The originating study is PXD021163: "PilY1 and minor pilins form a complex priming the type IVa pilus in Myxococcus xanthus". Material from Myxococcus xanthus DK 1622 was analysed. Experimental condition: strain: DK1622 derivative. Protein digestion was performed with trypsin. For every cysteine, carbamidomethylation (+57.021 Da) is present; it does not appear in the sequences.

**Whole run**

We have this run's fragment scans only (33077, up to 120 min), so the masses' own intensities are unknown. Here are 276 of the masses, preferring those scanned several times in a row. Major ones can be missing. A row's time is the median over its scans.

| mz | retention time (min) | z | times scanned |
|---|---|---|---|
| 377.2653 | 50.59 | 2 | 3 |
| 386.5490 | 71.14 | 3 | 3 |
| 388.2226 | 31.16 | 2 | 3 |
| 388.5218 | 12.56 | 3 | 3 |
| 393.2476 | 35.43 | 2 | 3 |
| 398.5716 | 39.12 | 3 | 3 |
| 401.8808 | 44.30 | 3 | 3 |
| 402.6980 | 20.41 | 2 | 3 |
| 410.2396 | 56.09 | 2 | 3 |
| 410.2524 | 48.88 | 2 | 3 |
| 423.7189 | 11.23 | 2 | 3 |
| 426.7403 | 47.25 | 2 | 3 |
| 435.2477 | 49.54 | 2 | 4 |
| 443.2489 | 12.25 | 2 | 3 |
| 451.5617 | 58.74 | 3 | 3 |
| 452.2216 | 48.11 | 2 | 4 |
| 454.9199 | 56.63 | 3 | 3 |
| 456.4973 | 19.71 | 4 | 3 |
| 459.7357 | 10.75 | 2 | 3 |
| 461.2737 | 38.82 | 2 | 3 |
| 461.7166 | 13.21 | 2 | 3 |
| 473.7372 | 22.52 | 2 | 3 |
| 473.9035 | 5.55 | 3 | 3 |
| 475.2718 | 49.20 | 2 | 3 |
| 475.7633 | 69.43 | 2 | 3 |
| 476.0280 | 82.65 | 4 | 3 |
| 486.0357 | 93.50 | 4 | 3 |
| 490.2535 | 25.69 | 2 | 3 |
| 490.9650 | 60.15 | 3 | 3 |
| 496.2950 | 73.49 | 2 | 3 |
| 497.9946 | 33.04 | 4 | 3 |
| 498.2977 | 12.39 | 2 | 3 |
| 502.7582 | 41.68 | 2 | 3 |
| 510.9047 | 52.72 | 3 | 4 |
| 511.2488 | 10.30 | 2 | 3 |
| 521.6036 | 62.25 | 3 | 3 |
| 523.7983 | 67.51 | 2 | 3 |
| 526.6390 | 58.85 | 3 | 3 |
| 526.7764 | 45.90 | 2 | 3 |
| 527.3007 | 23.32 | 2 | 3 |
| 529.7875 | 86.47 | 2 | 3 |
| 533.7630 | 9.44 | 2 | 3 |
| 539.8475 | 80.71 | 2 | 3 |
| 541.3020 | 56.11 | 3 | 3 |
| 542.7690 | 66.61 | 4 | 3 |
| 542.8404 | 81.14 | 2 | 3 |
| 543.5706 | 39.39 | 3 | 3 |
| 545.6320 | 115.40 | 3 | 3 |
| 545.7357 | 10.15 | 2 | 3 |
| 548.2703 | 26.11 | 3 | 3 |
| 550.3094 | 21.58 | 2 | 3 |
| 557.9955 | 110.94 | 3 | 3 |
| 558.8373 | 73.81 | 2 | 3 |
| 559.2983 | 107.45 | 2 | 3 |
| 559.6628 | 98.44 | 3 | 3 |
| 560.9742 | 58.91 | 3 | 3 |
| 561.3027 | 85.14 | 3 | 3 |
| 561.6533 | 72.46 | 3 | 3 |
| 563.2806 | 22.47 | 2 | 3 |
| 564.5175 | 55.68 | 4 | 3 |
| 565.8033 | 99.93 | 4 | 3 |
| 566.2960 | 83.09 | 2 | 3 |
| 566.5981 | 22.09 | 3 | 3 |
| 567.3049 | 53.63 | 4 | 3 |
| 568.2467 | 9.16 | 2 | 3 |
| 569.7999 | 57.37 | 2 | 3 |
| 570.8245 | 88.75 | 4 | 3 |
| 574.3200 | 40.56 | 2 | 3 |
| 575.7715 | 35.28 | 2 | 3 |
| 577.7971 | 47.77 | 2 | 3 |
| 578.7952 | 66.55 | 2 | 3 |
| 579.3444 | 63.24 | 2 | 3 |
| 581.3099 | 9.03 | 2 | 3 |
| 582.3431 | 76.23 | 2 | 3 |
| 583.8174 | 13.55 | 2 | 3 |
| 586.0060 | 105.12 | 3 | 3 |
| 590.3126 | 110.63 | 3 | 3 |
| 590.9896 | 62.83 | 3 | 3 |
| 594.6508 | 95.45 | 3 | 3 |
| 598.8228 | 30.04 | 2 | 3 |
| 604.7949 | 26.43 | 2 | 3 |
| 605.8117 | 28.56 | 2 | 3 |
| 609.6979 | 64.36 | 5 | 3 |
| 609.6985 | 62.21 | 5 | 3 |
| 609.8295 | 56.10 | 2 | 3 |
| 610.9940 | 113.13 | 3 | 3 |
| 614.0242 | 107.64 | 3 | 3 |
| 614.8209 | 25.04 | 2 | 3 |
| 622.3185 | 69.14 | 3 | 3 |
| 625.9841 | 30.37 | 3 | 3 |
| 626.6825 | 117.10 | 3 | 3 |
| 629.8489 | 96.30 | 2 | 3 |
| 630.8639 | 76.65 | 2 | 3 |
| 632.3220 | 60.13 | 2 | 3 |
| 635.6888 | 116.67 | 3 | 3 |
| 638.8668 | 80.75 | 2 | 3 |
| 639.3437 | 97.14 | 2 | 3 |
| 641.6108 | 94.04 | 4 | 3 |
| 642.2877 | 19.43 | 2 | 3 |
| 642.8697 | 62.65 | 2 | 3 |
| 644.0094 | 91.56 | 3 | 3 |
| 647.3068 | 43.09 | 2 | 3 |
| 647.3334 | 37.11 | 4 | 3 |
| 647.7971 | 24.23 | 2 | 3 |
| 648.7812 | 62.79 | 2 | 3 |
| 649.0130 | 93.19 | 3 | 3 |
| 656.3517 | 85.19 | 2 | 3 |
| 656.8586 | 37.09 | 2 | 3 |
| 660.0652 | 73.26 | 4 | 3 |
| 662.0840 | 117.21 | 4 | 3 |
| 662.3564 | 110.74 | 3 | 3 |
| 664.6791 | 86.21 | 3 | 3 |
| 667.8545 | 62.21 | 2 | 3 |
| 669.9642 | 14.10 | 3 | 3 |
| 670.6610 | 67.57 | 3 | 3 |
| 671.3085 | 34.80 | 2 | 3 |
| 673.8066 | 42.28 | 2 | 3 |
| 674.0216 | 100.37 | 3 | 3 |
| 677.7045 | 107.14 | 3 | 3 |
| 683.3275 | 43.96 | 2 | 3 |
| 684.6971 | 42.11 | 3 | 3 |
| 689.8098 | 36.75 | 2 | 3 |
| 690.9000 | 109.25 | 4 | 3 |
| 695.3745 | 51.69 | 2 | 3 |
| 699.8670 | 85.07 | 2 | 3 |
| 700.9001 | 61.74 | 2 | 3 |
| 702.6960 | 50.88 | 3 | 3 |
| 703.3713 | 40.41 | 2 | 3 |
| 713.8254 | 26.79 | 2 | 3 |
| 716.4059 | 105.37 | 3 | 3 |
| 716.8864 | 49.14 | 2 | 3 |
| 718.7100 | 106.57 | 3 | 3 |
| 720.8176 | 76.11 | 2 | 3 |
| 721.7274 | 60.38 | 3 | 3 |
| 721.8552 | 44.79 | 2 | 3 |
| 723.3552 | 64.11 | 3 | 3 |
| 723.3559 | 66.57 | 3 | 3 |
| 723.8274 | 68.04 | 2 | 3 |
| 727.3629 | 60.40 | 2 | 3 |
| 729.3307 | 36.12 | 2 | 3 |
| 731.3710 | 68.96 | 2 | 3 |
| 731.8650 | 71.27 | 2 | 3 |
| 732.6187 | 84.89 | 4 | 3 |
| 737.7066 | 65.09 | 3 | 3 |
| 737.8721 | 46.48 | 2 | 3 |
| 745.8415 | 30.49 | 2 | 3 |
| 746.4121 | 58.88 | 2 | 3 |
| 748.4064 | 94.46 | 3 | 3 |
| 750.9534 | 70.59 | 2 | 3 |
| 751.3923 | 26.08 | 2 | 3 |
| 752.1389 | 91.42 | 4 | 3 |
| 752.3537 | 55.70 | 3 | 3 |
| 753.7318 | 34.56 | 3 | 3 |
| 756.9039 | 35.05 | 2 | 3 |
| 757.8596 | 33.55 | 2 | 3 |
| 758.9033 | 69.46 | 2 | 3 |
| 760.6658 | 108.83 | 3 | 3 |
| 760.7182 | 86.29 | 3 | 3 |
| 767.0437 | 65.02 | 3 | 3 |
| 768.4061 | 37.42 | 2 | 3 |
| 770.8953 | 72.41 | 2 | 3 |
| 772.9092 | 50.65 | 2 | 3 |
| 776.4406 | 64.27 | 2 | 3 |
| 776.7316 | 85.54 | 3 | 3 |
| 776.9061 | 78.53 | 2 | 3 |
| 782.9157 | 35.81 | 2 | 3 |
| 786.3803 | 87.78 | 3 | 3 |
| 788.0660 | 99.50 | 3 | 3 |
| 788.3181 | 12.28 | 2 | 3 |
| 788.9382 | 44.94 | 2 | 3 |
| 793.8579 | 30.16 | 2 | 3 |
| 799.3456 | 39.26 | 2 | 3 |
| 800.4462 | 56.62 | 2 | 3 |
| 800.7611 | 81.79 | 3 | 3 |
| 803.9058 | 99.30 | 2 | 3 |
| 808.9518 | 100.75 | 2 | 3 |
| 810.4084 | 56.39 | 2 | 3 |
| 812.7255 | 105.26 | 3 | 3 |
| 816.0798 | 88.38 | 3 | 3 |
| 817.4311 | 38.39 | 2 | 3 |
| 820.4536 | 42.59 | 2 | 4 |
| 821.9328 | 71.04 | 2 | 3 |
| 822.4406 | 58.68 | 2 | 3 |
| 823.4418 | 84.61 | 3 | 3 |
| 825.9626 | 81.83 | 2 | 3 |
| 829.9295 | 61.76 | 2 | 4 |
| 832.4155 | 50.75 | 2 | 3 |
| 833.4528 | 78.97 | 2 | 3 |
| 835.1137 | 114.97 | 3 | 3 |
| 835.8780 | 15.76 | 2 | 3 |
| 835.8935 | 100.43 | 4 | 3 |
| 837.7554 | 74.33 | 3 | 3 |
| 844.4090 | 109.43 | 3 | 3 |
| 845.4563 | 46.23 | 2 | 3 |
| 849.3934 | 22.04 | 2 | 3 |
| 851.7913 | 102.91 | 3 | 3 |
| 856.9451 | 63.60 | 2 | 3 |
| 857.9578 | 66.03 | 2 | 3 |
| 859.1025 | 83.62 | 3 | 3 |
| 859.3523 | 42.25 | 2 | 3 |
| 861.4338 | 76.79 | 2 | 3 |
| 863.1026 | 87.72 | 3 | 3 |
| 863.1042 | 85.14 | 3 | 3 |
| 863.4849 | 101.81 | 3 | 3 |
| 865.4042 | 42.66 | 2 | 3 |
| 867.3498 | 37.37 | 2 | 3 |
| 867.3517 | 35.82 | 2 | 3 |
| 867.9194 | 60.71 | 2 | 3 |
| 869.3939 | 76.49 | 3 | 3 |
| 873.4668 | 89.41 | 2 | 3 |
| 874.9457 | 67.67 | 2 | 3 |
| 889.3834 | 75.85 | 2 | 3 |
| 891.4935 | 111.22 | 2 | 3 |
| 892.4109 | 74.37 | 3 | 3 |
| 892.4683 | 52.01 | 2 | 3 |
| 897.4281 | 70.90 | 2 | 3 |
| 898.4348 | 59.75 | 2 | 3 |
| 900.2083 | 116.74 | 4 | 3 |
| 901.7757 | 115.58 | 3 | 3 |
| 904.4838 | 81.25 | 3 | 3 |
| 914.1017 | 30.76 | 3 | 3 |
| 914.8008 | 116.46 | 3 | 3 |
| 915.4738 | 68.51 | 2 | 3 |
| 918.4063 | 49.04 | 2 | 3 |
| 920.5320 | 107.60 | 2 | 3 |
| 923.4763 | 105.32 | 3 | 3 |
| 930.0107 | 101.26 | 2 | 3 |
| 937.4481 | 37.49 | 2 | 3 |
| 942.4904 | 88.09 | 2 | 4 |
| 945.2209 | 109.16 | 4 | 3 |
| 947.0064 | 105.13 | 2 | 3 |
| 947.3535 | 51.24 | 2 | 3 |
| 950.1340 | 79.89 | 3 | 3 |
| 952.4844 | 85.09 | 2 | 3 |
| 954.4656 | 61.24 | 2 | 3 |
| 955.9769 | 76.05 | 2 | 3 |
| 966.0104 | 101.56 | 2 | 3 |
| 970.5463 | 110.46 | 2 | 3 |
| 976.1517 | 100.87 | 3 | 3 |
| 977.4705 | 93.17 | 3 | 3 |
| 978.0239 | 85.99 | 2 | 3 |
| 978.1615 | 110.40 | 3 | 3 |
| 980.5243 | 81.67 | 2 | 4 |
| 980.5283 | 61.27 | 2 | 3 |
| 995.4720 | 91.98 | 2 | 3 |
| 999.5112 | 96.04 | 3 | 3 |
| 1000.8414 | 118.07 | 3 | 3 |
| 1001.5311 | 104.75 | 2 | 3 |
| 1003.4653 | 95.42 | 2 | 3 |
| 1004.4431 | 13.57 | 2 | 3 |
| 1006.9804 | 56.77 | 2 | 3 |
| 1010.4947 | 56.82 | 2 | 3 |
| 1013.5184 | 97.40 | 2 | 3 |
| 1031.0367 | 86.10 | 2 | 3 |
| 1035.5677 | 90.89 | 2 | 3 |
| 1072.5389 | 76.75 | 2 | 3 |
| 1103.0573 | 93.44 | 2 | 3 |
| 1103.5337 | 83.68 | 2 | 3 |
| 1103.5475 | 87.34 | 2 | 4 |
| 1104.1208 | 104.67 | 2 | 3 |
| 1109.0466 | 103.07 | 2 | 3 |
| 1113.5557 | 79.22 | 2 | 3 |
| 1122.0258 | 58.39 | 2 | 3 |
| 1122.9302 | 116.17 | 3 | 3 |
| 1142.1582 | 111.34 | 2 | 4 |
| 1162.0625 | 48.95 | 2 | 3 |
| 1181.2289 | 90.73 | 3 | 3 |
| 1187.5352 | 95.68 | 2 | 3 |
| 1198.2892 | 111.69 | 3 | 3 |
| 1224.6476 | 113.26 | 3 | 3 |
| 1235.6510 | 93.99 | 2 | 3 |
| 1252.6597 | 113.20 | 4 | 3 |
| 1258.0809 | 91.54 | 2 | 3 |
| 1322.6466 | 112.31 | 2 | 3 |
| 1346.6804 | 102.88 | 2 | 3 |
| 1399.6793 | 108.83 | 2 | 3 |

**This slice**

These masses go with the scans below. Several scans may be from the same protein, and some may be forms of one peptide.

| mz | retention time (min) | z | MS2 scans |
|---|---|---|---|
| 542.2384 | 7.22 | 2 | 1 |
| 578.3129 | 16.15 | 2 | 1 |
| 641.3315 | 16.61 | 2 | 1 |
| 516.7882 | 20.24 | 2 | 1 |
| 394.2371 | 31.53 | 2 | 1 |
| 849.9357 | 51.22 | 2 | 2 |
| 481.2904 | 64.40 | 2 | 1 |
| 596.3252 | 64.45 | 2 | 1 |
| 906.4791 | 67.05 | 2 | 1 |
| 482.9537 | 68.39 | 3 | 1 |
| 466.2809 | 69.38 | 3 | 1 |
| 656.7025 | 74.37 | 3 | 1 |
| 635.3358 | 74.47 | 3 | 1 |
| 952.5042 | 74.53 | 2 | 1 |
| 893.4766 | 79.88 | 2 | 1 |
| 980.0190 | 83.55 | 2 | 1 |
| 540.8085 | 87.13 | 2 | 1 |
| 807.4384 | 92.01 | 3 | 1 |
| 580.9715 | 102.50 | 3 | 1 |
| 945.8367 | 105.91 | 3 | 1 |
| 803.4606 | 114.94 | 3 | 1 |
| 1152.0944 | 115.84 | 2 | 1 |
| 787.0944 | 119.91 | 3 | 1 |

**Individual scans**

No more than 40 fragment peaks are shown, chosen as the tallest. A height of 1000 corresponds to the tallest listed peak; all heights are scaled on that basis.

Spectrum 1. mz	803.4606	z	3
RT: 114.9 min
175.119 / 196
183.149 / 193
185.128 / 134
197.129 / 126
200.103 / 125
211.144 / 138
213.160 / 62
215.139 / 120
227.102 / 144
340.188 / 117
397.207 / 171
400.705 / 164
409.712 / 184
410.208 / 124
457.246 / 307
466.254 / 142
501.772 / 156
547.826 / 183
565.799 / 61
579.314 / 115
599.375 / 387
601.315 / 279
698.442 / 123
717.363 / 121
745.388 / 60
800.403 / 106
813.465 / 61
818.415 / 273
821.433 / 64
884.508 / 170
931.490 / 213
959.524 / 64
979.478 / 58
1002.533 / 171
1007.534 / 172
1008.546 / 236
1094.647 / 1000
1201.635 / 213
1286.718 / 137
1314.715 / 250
First choice: RTASGPFTLAQALPLADVPELLK
Probability correct: 99%
Also possible: none
Peak annotations: 183.149 is int. LP-CO | 185.128 is int. LA | 197.129 is int. VP | 200.103 is b4-NH3++ | 211.144 is int. LP | 215.139 is int. TL | 227.102 is int. PE | 340.188 is int. PEL | 397.207 is int. PLAD | 400.705 is b8-H2O++ | 409.712 is b8++ | 457.246 is b9-H2O++ | 466.254 is b9++ | 501.772 is b10++ | 547.826 is y10++ | 565.799 is b11++ | 599.375 is y5 | 601.315 is b12++ | 698.442 is y6 | 717.363 is b7 | 800.403 is b8-H2O | 813.465 is y7 | 818.415 is b8 | 884.508 is y8 | 931.490 is b9 | 1002.533 is b10 | 1094.647 is y10 | 1201.635 is b12 | 1286.718 is a13 | 1314.715 is b13

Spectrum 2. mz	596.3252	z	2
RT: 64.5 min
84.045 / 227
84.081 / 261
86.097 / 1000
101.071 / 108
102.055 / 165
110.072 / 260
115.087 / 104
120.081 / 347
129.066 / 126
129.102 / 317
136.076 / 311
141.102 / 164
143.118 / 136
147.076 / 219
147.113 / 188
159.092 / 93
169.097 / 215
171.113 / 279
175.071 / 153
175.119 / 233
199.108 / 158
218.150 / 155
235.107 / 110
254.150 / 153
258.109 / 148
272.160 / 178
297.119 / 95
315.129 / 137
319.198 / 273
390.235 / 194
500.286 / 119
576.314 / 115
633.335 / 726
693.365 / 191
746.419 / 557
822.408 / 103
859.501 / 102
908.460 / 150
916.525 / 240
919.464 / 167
First choice: SSTGLLGWATAK
Probability correct: 99%
Also possible: none
Peak annotations: 84.081 is immonium K-NH3 | 86.097 is immonium L/I | 129.102 is y1-H2O | 143.118 is int. GL-CO | 147.076 is a2 | 147.113 is y1 | 159.092 is immonium W | 171.113 is int. GL | 175.071 is b2 | 218.150 is y2 | 254.150 is int. TGL-H2O | 258.109 is b3-H2O | 272.160 is int. TGL | 315.129 is b4-H2O | 319.198 is y3 | 390.235 is y4 | 500.286 is y10-H2O++ | 576.314 is y5 | 633.335 is y6 | 746.419 is y7 | 859.501 is y8 | 916.525 is y9

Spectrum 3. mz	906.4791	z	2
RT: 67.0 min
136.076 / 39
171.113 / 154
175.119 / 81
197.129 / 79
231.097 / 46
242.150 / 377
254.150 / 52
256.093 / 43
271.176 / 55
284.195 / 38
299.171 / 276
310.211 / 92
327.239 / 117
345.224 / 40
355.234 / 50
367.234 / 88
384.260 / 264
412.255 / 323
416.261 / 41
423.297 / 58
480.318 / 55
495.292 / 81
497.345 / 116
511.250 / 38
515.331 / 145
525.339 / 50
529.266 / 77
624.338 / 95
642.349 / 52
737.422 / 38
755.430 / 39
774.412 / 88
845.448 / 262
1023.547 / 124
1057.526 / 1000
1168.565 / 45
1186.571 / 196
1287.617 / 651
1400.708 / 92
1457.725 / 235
First choice: IGALGITEPDAGSDVAGLR
Probability correct: 99%
Also possible: none
Peak annotations: 171.113 is b2 | 175.119 is y1 | 231.097 is int. TE | 242.150 is b3 | 271.176 is y2-NH3 | 284.195 is int. LGI | 299.171 is int. GALG | 327.239 is a4 | 345.224 is y3 | 355.234 is b4 | 384.260 is a5 | 412.255 is b5 | 416.261 is y4 | 497.345 is a6 | 515.331 is y5 | 525.339 is b6 | 529.266 is y11++ | 737.422 is b8-H2O | 755.430 is b8 | 774.412 is y8 | 845.448 is y9 | 1057.526 is y11 | 1168.565 is y12-H2O | 1186.571 is y12 | 1287.617 is y13 | 1400.708 is y14 | 1457.725 is y15

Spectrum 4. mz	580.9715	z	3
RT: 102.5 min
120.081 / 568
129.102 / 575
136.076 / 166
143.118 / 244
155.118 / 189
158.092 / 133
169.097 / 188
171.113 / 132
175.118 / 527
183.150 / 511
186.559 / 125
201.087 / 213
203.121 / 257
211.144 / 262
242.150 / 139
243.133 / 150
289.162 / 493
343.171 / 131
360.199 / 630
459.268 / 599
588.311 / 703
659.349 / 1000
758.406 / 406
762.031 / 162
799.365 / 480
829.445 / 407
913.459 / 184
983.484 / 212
First choice: VMGPDDALLAVAEVAGGR
Probability correct: 99%
Also possible: none
Peak annotations: 143.118 is int. AV-CO | 158.092 is y1-NH3 | 171.113 is int. AV | 175.118 is y1 | 201.087 is int. AE | 203.121 is a2 | 242.150 is int. AVA | 289.162 is y3 | 343.171 is y4-NH3 | 360.199 is y4 | 459.268 is y5 | 588.311 is y6 | 659.349 is y7 | 758.406 is y8 | 799.365 is b8 | 829.445 is y9 | 983.484 is b10

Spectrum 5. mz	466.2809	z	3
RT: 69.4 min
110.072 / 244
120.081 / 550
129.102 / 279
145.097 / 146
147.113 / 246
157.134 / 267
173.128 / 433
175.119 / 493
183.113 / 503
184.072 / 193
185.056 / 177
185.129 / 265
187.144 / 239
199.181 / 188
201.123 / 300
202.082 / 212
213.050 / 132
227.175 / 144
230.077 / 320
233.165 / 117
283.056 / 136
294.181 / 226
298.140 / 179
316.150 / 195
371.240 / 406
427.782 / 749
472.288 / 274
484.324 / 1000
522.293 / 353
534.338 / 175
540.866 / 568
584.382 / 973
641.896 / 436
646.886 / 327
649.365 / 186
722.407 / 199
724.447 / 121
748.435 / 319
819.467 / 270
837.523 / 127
First choice: NDSLLLLRPLSR
Probability correct: 99%
Also possible: none
Peak annotations: 173.128 is int. SL-CO | 175.119 is y1 | 183.113 is int. SL-H2O | 199.181 is int. LL-CO | 201.123 is int. SL | 202.082 is a2 | 213.050 is b2-NH3 | 227.175 is int. LL | 230.077 is b2 | 298.140 is int. DSL-H2O | 316.150 is int. DSL | 371.240 is y6++ | 427.782 is y7++ | 472.288 is y4 | 484.324 is y8++ | 540.866 is y9++ | 584.382 is y10++ | 641.896 is y11++ | 724.447 is y6-NH3 | 837.523 is y7-NH3

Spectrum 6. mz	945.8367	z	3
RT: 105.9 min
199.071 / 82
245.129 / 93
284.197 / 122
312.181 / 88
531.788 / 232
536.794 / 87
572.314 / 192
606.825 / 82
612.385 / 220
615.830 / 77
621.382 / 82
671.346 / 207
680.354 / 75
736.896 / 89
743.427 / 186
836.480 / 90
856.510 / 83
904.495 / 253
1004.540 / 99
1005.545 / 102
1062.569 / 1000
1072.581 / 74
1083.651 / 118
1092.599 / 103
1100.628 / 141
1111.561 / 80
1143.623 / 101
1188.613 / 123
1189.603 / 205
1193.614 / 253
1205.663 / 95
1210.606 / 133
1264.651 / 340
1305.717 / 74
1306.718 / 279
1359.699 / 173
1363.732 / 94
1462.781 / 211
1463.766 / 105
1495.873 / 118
First choice: VPLFQFTAPAASELVAMPEQSPLVHR
Probability correct: 85%
Also possible: none
Peak annotations: 284.197 is int. LVA | 312.181 is y2 | 531.788 is y9++ | 621.382 is y5 | 836.480 is y7 | 904.495 is b8 | 1062.569 is y9 | 1072.581 is b10 | 1143.623 is b11 | 1193.614 is y10 | 1264.651 is y11 | 1359.699 is b13 | 1363.732 is y12

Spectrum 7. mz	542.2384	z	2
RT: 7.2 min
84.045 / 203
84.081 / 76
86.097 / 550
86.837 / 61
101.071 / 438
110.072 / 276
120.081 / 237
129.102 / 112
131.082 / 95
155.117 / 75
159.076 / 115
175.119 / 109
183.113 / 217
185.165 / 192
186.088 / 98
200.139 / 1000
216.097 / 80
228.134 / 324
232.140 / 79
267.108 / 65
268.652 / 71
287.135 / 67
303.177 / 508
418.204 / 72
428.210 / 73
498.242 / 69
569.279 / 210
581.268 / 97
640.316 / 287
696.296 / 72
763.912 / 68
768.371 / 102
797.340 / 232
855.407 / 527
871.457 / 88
First choice: TGQTDYDQR
Probability correct: 99%
Also possible: none
Peak annotations: 84.045 is immonium Q-NH3 | 101.071 is immonium Q | 131.082 is a2 | 159.076 is b2 | 175.119 is y1 | 287.135 is b3 | 303.177 is y2 | 418.204 is y3 | 581.268 is y4 | 696.296 is y5 | 797.340 is y6

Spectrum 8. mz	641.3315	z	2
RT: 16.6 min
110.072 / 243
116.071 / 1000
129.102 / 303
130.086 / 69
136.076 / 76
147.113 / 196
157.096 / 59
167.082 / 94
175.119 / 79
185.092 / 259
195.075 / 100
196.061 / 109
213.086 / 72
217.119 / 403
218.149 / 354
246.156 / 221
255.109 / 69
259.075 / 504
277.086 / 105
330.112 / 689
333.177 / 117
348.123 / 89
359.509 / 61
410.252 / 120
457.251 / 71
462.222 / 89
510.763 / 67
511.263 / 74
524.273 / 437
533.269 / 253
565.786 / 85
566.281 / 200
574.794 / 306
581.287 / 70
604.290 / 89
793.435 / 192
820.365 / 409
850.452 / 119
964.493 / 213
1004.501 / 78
First choice: GPVRPSAGAGNTTP
Probability correct: 90%
Also possible: none
Peak annotations: 116.071 is y1 | 217.119 is y2 | 410.252 is b4 | 524.273 is b12-H2O++ | 533.269 is b12++ | 574.794 is b13-H2O++ | 793.435 is b9 | 850.452 is b10 | 964.493 is b11

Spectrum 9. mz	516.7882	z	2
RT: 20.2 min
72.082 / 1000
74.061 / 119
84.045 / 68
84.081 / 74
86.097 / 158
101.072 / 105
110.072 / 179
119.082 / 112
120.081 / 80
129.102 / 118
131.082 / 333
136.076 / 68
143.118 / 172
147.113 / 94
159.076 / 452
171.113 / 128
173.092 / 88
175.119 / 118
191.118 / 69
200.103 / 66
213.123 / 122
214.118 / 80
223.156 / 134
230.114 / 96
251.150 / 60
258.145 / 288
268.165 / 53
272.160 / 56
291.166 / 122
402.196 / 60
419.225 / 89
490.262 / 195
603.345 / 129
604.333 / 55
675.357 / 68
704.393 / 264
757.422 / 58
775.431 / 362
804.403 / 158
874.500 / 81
First choice: SAVATLAQGSK
Probability correct: 99%
Also possible: none
Peak annotations: 72.082 is immonium V | 74.061 is immonium T | 84.045 is immonium Q-NH3 | 84.081 is immonium K-NH3 | 86.097 is immonium L/I | 101.072 is immonium Q | 129.102 is y1-H2O | 131.082 is a2 | 143.118 is int. AV-CO | 147.113 is y1 | 159.076 is b2 | 171.113 is int. AV | 173.092 is int. AT | 200.103 is int. AQ | 258.145 is b3 | 272.160 is int. VAT | 291.166 is y3 | 402.196 is y4-NH3 | 419.225 is y4 | 490.262 is y5 | 603.345 is y6 | 704.393 is y7 | 757.422 is y8-H2O | 775.431 is y8 | 874.500 is y9

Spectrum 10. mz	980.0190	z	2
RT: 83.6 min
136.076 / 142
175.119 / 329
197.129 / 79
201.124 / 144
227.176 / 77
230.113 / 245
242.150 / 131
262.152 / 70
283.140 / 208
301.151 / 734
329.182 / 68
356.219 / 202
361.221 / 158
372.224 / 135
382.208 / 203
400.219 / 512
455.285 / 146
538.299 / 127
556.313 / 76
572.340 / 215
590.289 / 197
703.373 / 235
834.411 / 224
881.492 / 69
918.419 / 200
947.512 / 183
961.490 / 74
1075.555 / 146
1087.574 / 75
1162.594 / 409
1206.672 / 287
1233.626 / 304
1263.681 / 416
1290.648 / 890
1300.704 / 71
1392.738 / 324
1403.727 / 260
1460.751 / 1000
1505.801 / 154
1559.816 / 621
First choice: SAAAVVGLGASQLMLNDVSR
Probability correct: 99%
Also possible: none
Peak annotations: 175.119 is y1 | 230.113 is b3 | 242.150 is int. QL | 262.152 is y2 | 283.140 is b4-H2O | 301.151 is b4 | 329.182 is int. SQL | 361.221 is y3 | 372.224 is a5 | 382.208 is b5-H2O | 400.219 is b5 | 538.299 is b7-H2O | 556.313 is b7 | 590.289 is y5 | 703.373 is y6 | 834.411 is y7 | 1075.555 is y9 | 1162.594 is y10 | 1233.626 is y11 | 1290.648 is y12 | 1403.727 is y13 | 1460.751 is y14 | 1559.816 is y15

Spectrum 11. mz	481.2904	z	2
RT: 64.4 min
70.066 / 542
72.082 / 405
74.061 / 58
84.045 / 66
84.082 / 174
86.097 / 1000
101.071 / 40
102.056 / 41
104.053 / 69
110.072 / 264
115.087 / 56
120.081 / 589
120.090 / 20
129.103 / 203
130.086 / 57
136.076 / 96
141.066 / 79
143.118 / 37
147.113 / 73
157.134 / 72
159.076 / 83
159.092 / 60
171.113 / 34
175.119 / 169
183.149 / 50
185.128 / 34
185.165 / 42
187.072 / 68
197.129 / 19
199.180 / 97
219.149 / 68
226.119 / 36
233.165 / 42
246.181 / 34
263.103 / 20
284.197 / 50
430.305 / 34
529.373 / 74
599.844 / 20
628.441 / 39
First choice: ADFVVLAVK
Probability correct: 99%
Also possible: none
Peak annotations: 72.082 is immonium V | 84.082 is immonium K-NH3 | 86.097 is immonium L/I | 120.081 is immonium F | 129.103 is y1-H2O | 130.086 is y1-NH3 | 143.118 is int. AV-CO | 147.113 is y1 | 157.134 is int. LA-CO | 159.076 is a2 | 171.113 is int. AV | 185.128 is int. LA | 187.072 is b2 | 246.181 is y2 | 263.103 is int. DF | 284.197 is int. VLA | 430.305 is y4 | 529.373 is y5 | 628.441 is y6

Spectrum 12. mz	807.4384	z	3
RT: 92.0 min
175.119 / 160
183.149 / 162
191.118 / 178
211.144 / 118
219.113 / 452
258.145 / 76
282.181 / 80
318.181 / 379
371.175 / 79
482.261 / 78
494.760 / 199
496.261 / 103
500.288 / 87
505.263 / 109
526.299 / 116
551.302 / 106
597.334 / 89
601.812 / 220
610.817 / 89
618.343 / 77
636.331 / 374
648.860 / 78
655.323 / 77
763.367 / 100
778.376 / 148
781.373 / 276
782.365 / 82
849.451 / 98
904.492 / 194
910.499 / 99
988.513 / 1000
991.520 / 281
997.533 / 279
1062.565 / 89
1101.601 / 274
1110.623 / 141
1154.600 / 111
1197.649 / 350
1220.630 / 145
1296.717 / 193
First choice: VGHTGTLDPLATGVLPLCLGEATK
Probability correct: 90%
Also possible: none
Peak annotations: 183.149 is int. PL-CO | 211.144 is int. PL | 258.145 is int. TGV | 282.181 is int. PLA | 371.175 is int. PLC | 494.760 is y9++ | 496.261 is b10++ | 505.263 is y5 | 551.302 is y10++ | 601.812 is b13-H2O++ | 610.817 is b13++ | 618.343 is y6 | 763.367 is b8-H2O | 778.376 is y7 | 781.373 is b8 | 988.513 is y9 | 991.520 is b10 | 1062.565 is b11 | 1101.601 is y10 | 1220.630 is b13

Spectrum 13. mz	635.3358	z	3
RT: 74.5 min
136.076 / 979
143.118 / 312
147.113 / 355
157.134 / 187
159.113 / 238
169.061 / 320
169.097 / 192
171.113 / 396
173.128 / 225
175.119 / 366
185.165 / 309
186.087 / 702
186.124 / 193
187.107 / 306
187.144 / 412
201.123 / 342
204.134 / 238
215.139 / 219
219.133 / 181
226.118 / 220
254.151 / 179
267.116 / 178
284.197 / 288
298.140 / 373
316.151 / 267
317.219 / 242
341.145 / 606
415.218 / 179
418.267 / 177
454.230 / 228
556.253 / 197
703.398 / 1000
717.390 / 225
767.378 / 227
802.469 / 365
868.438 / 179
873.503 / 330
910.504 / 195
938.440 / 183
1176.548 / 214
First choice: VSEVPQDLYAVGVEATVK
Probability correct: 99%
Also possible: none
Peak annotations: 136.076 is immonium Y | 143.118 is int. AV-CO | 147.113 is y1 | 159.113 is a2 | 169.097 is b2-H2O | 171.113 is int. AV | 187.107 is b2 | 201.123 is y4-NH3++ | 226.118 is int. PQ | 298.140 is b3-H2O | 316.151 is b3 | 341.145 is int. PQD | 415.218 is b4 | 418.267 is y4 | 454.230 is int. EVPQ | 703.398 is y7 | 802.469 is y8 | 868.438 is b8 | 873.503 is y9

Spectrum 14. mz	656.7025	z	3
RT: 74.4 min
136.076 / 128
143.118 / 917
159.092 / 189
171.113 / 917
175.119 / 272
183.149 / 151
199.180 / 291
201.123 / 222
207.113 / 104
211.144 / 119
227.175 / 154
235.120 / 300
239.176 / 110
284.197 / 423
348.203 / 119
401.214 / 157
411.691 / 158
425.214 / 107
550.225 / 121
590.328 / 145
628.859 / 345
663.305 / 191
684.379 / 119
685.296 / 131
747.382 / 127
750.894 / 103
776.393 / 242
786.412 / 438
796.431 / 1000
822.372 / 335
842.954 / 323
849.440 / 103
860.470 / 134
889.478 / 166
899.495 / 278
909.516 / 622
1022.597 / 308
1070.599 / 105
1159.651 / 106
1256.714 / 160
First choice: AVLLADEPHILPANLPER
Probability correct: 99%
Also possible: none
Peak annotations: 143.118 is a2 | 171.113 is b2 | 175.119 is y1 | 183.149 is int. LP-CO | 199.180 is int. LL-CO | 211.144 is int. LP | 227.175 is int. LL | 235.120 is int. PH | 284.197 is b3 | 348.203 is int. PHI | 401.214 is y3 | 628.859 is y11++ | 684.379 is y12-H2O++ | 750.894 is y13++ | 786.412 is y14++ | 796.431 is y7 | 842.954 is y15++ | 899.495 is y16++ | 909.516 is y8 | 1022.597 is y9 | 1159.651 is y10 | 1256.714 is y11

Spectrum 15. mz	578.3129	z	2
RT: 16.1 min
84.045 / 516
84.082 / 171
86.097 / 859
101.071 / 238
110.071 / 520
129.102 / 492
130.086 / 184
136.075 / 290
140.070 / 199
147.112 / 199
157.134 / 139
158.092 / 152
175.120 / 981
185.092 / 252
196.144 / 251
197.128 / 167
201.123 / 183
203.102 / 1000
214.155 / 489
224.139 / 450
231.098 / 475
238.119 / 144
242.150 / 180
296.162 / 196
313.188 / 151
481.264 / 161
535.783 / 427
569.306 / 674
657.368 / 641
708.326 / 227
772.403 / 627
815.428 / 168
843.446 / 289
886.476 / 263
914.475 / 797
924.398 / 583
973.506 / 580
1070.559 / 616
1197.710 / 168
First choice: QLAAGNAGVAQR
Probability correct: 90%
Also possible: none
Peak annotations: 84.045 is immonium Q-NH3 | 86.097 is immonium L/I | 101.071 is a1 | 158.092 is y1-NH3 | 175.120 is y1 | 214.155 is a2 | 224.139 is b2-H2O | 242.150 is b2 | 296.162 is b3-NH3 | 313.188 is b3 | 569.306 is p-H2O++ | 772.403 is y8 | 843.446 is y9 | 914.475 is y10

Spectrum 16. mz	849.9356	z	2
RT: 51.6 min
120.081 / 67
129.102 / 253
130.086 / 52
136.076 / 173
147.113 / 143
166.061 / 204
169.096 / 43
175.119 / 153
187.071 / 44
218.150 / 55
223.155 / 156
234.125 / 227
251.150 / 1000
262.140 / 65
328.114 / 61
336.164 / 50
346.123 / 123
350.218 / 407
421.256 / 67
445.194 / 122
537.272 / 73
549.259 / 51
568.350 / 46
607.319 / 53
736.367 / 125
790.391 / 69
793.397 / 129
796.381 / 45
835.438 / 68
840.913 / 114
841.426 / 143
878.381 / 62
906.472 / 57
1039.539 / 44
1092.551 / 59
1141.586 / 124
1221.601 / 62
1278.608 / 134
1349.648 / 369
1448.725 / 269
First choice: LHVAGEWAVAQTSMAK
Probability correct: 99%
Also possible: none
Peak annotations: 129.102 is y1-H2O | 130.086 is y1-NH3 | 147.113 is y1 | 187.071 is int. GE | 218.150 is y2 | 223.155 is a2 | 251.150 is b2 | 350.218 is b3 | 421.256 is b4 | 537.272 is y5 | 607.319 is b6 | 736.367 is y7 | 793.397 is b7 | 835.438 is y8 | 841.426 is p-NH3++ | 906.472 is y9 | 1092.551 is y10 | 1221.601 is y11 | 1278.608 is y12 | 1349.648 is y13 | 1448.725 is y14

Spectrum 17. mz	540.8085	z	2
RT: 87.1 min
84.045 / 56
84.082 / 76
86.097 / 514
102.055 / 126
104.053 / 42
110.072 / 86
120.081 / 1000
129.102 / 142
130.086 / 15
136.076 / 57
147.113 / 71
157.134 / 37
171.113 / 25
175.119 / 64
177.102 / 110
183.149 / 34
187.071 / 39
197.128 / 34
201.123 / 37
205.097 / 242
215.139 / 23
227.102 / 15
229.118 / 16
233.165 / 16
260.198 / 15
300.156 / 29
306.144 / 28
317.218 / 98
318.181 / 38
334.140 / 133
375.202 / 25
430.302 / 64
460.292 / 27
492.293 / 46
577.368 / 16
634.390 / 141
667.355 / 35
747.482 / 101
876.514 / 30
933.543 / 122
First choice: FGELGFLGLK
Probability correct: 99%
Also possible: none
Peak annotations: 84.045 is immonium E-H2O | 84.082 is immonium K-NH3 | 86.097 is immonium L/I | 102.055 is immonium E | 120.081 is immonium F | 129.102 is y1-H2O | 130.086 is y1-NH3 | 147.113 is y1 | 171.113 is int. LG | 177.102 is a2 | 187.071 is int. GE | 205.097 is b2 | 260.198 is y2 | 300.156 is int. GEL | 306.144 is a3 | 317.218 is y3 | 318.181 is int. LGF | 334.140 is b3 | 375.202 is int. GFLG | 430.302 is y4 | 577.368 is y5 | 634.390 is y6 | 747.482 is y7 | 876.514 is y8 | 933.543 is y9

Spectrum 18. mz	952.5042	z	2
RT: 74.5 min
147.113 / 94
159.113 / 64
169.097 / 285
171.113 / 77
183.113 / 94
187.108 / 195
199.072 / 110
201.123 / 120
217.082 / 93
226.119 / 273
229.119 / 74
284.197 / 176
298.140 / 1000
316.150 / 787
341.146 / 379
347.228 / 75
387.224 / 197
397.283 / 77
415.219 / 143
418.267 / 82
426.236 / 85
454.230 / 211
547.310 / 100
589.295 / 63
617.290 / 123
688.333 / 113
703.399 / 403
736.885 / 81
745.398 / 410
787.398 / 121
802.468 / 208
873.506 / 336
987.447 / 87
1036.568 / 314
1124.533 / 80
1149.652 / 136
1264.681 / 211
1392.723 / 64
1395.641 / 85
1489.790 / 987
The same neutral mass as scan 13, in a different charge state and at about the same time. Recurring here: scan 13's b2, b3, b4, y1, y4, y7, y8 and y9.
First choice: VSEVPQDLYAVGVEATVK
Probability correct: 99%
Also possible: none
Peak annotations: 147.113 is y1 | 159.113 is a2 | 169.097 is b2-H2O | 171.113 is int. AV | 183.113 is int. TV-H2O | 187.108 is b2 | 199.072 is int. SE-H2O | 201.123 is int. TV | 217.082 is int. SE | 226.119 is int. PQ | 229.119 is int. EV | 298.140 is b3-H2O | 316.150 is b3 | 341.146 is int. PQD | 347.228 is y3 | 387.224 is a4 | 415.219 is b4 | 418.267 is y4 | 454.230 is int. EVPQ | 547.310 is y5 | 617.290 is int. PQDLY | 688.333 is int. PQDLYA | 703.399 is y7 | 736.885 is y14-NH3++ | 745.398 is y14++ | 802.468 is y8 | 873.506 is y9 | 1036.568 is y10 | 1149.652 is y11 | 1264.681 is y12 | 1489.790 is y14

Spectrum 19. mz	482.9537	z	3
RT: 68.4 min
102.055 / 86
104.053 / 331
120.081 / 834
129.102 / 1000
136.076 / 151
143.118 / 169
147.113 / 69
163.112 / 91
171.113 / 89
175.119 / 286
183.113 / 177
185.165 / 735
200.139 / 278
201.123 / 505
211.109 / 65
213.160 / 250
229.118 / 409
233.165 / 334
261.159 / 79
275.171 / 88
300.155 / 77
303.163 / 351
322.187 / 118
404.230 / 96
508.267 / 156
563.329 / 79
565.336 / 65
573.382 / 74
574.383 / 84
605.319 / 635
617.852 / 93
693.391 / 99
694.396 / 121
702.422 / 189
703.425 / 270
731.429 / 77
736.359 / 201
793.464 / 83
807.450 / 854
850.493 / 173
First choice: VIVEAKPFALGFR
Probability correct: 45%
Also possible: VLVEAKPFALGFR (confidence 45%)
Mass alone cannot separate the I and L versions.
Peak annotations (first sequence): 102.055 is immonium E | 120.081 is immonium F | 175.119 is y1 | 185.165 is a2 | 213.160 is b2 | 300.155 is int. VEA | 322.187 is y2 | 404.230 is y7++ | 563.329 is y5 | 617.852 is y11++ | 807.450 is y7

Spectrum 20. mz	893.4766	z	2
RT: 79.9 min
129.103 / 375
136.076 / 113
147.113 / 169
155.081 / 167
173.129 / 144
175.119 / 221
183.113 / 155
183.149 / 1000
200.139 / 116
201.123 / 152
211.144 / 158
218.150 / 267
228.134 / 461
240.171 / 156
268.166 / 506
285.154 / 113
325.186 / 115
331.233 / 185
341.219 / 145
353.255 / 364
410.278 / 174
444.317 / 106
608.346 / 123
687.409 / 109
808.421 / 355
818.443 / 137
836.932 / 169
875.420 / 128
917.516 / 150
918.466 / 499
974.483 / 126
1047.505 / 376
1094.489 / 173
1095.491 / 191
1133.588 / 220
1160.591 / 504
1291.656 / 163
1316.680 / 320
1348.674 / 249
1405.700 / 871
First choice: LGPIGGGTSEVMNEIIAK
Probability correct: 99%
Also possible: none
Peak annotations: 129.103 is y1-H2O | 147.113 is y1 | 200.139 is y2-H2O | 201.123 is y2-NH3 | 218.150 is y2 | 228.134 is int. IGG | 240.171 is a3 | 268.166 is b3 | 285.154 is int. IGGG | 325.186 is int. GPIG | 331.233 is y3 | 444.317 is y4 | 687.409 is y6 | 808.421 is y16++ | 818.443 is y7 | 836.932 is y17++ | 917.516 is y8 | 1133.588 is y10 | 1291.656 is y12 | 1348.674 is y13 | 1405.700 is y14

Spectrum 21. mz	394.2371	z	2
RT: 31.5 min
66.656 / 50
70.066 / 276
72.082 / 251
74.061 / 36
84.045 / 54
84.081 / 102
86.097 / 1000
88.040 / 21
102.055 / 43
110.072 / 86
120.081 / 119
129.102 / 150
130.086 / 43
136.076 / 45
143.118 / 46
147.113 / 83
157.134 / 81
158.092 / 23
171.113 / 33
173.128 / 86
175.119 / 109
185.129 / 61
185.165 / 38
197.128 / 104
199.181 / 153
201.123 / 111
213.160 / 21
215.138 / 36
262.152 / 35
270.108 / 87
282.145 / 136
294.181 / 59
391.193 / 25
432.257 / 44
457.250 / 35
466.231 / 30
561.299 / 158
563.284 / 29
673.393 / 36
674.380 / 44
First choice: LIGIESR
Probability correct: 65%
Also possible: LLAVDTR (confidence 20%)
More than one peptide fits the precursor and some of the fragments.
Peak annotations (first sequence): 84.045 is immonium E-H2O | 86.097 is immonium L/I | 102.055 is immonium E | 158.092 is y1-NH3 | 175.119 is y1 | 199.181 is a2 | 262.152 is y2 | 391.193 is y3 | 561.299 is y5 | 674.380 is y6

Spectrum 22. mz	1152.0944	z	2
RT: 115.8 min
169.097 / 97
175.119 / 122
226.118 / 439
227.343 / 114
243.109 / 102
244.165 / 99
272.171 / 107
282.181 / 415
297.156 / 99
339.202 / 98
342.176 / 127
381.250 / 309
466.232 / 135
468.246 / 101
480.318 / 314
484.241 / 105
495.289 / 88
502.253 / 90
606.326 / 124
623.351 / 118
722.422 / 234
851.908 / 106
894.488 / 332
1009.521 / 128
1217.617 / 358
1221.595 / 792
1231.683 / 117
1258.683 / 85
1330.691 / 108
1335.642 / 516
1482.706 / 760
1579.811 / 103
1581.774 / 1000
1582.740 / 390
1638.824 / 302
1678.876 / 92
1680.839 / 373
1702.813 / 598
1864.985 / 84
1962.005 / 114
First choice: VNQPALVVFNPDDGVMTALFR
Probability correct: 99%
Also possible: none
Peak annotations: 169.097 is int. PA | 175.119 is y1 | 226.118 is int. QP | 243.109 is int. NQ | 282.181 is int. PAL | 297.156 is int. QPA | 342.176 is b3 | 381.250 is int. PALV | 480.318 is int. PALVV | 606.326 is b6-NH3 | 623.351 is b6 | 722.422 is b7 | 894.488 is y8 | 1009.521 is y9 | 1221.595 is y11 | 1335.642 is y12 | 1482.706 is y13 | 1581.774 is y14 | 1680.839 is y15 | 1864.985 is y17 | 1962.005 is y18

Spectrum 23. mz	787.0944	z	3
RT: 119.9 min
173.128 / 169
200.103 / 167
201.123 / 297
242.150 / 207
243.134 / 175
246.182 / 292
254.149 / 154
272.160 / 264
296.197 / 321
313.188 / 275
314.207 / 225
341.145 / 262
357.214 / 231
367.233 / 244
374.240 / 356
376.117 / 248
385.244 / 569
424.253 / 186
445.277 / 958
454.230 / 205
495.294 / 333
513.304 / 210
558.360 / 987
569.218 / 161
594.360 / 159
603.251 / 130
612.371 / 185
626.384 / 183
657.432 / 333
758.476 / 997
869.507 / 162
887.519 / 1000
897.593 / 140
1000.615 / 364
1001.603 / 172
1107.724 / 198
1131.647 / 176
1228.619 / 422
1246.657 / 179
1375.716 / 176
First choice: LSLALGAVGAMEDMLETVLAQVK
Probability correct: 99%
Also possible: none
Peak annotations: 173.128 is a2 | 200.103 is int. AQ | 201.123 is b2 | 242.150 is int. ALG | 243.134 is int. LE | 246.182 is y2 | 254.149 is int. SLA-H2O | 272.160 is int. SLA | 296.197 is b3-H2O | 313.188 is int. LAQ | 314.207 is b3 | 357.214 is y3-NH3 | 367.233 is b4-H2O | 374.240 is y3 | 376.117 is int. MED | 385.244 is b4 | 445.277 is y4 | 558.360 is y5 | 626.384 is b7 | 657.432 is y6 | 758.476 is y7 | 869.507 is y8-H2O | 887.519 is y8 | 1000.615 is y9 | 1131.647 is y10 | 1228.619 is b13 | 1246.657 is y11 | 1375.716 is y12

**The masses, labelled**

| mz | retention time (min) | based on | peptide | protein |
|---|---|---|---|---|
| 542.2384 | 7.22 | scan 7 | TGQTDYDQR | Uncharacterized protein (Q1DGB3) |
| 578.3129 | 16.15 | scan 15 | QLAAGNAGVAQR | Tetratricopeptide repeat protein (Q1D835) |
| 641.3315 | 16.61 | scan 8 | GPVRPSAGAGNTTP | Tetratricopeptide repeat protein (Q1D835) |
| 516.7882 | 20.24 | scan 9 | SAVATLAQGSK | Uncharacterized protein (Q1DGB3) |
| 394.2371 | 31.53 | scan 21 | LIGIESR (uncertain) | Oxidoreductase, FAD-dependent (Q1D8J5), if the peptide is right |
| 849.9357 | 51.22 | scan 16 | LHVAGEWAVAQTSMAK | Acyl-CoA dehydrogenase (Q1D7W7) |
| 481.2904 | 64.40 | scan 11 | ADFVVLAVK | Acyl-CoA dehydrogenase (Q1D7W7) |
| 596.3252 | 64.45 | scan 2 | SSTGLLGWATAK | Uncharacterized protein (Q1DGB3) |
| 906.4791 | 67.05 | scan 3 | IGALGITEPDAGSDVAGLR | Acyl-CoA dehydrogenase (Q1D7W7) |
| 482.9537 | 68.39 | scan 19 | VIVEAKPFALGFR (I or L uncertain) | Oxidoreductase, FAD-dependent (Q1D8J5) |
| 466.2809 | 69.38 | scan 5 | NDSLLLLRPLSR | Tetratricopeptide repeat protein (Q1D835) |
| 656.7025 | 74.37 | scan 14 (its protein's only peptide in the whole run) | AVLLADEPHILPANLPER | pilR2 (rests on one peptide) |
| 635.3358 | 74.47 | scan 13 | VSEVPQDLYAVGVEATVK | Uncharacterized protein (Q1DGB3) |
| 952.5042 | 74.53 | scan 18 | VSEVPQDLYAVGVEATVK | Uncharacterized protein (Q1DGB3) |
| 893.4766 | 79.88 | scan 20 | LGPIGGGTSEVMNEIIAK | Acyl-CoA dehydrogenase (Q1D7W7) |
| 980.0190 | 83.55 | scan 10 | SAAAVVGLGASQLMLNDVSR | Tetratricopeptide repeat protein (Q1D835) |
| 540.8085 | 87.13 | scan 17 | FGELGFLGLK | Acyl-CoA dehydrogenase (Q1D7W7) |
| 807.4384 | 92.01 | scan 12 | VGHTGTLDPLATGVLPLCLGEATK | truB |
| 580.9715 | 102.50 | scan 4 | VMGPDDALLAVAEVAGGR | truB |
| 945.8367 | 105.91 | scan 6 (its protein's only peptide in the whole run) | VPLFQFTAPAASELVAMPEQSPLVHR | Aspartate ammonia-lyase (Q1D6X6) (rests on one peptide) |
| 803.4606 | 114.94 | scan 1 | RTASGPFTLAQALPLADVPELLK | truB |
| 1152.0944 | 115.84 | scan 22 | VNQPALVVFNPDDGVMTALFR | Tetratricopeptide repeat protein (Q1D835) |
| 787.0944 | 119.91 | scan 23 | LSLALGAVGAMEDMLETVLAQVK | Acyl-CoA dehydrogenase (Q1D7W7) |

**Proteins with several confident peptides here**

- Scans 1, 4 and 12: 3 peptides of tRNA pseudouridine synthase B (truB, Q1DAM3). These scans cover residues 31-54, 193-215 and 264-281 of its 289 residues.
- Scans 2, 7, 9, 13 and 18: 4 peptides of Uncharacterized protein (MXAN_0027, Q1DGB3). These scans cover residues 150-158, 211-228, 241-251 and 273-284 of its 297 residues.
- Scans 3, 11, 16, 17, 20 and 23: 6 peptides of Acyl-CoA dehydrogenase (MXAN_3048, Q1D7W7). These scans cover residues 48-57, 124-142, 167-175, 248-270, 309-324 and 362-379 of its 383 residues.
- Scans 5, 8, 10, 15 and 22: 5 peptides of Tetratricopeptide repeat protein (MXAN_2979, Q1D835). These scans cover residues 196-216, 228-239, 291-302, 314-333 and 410-423 of its 423 residues.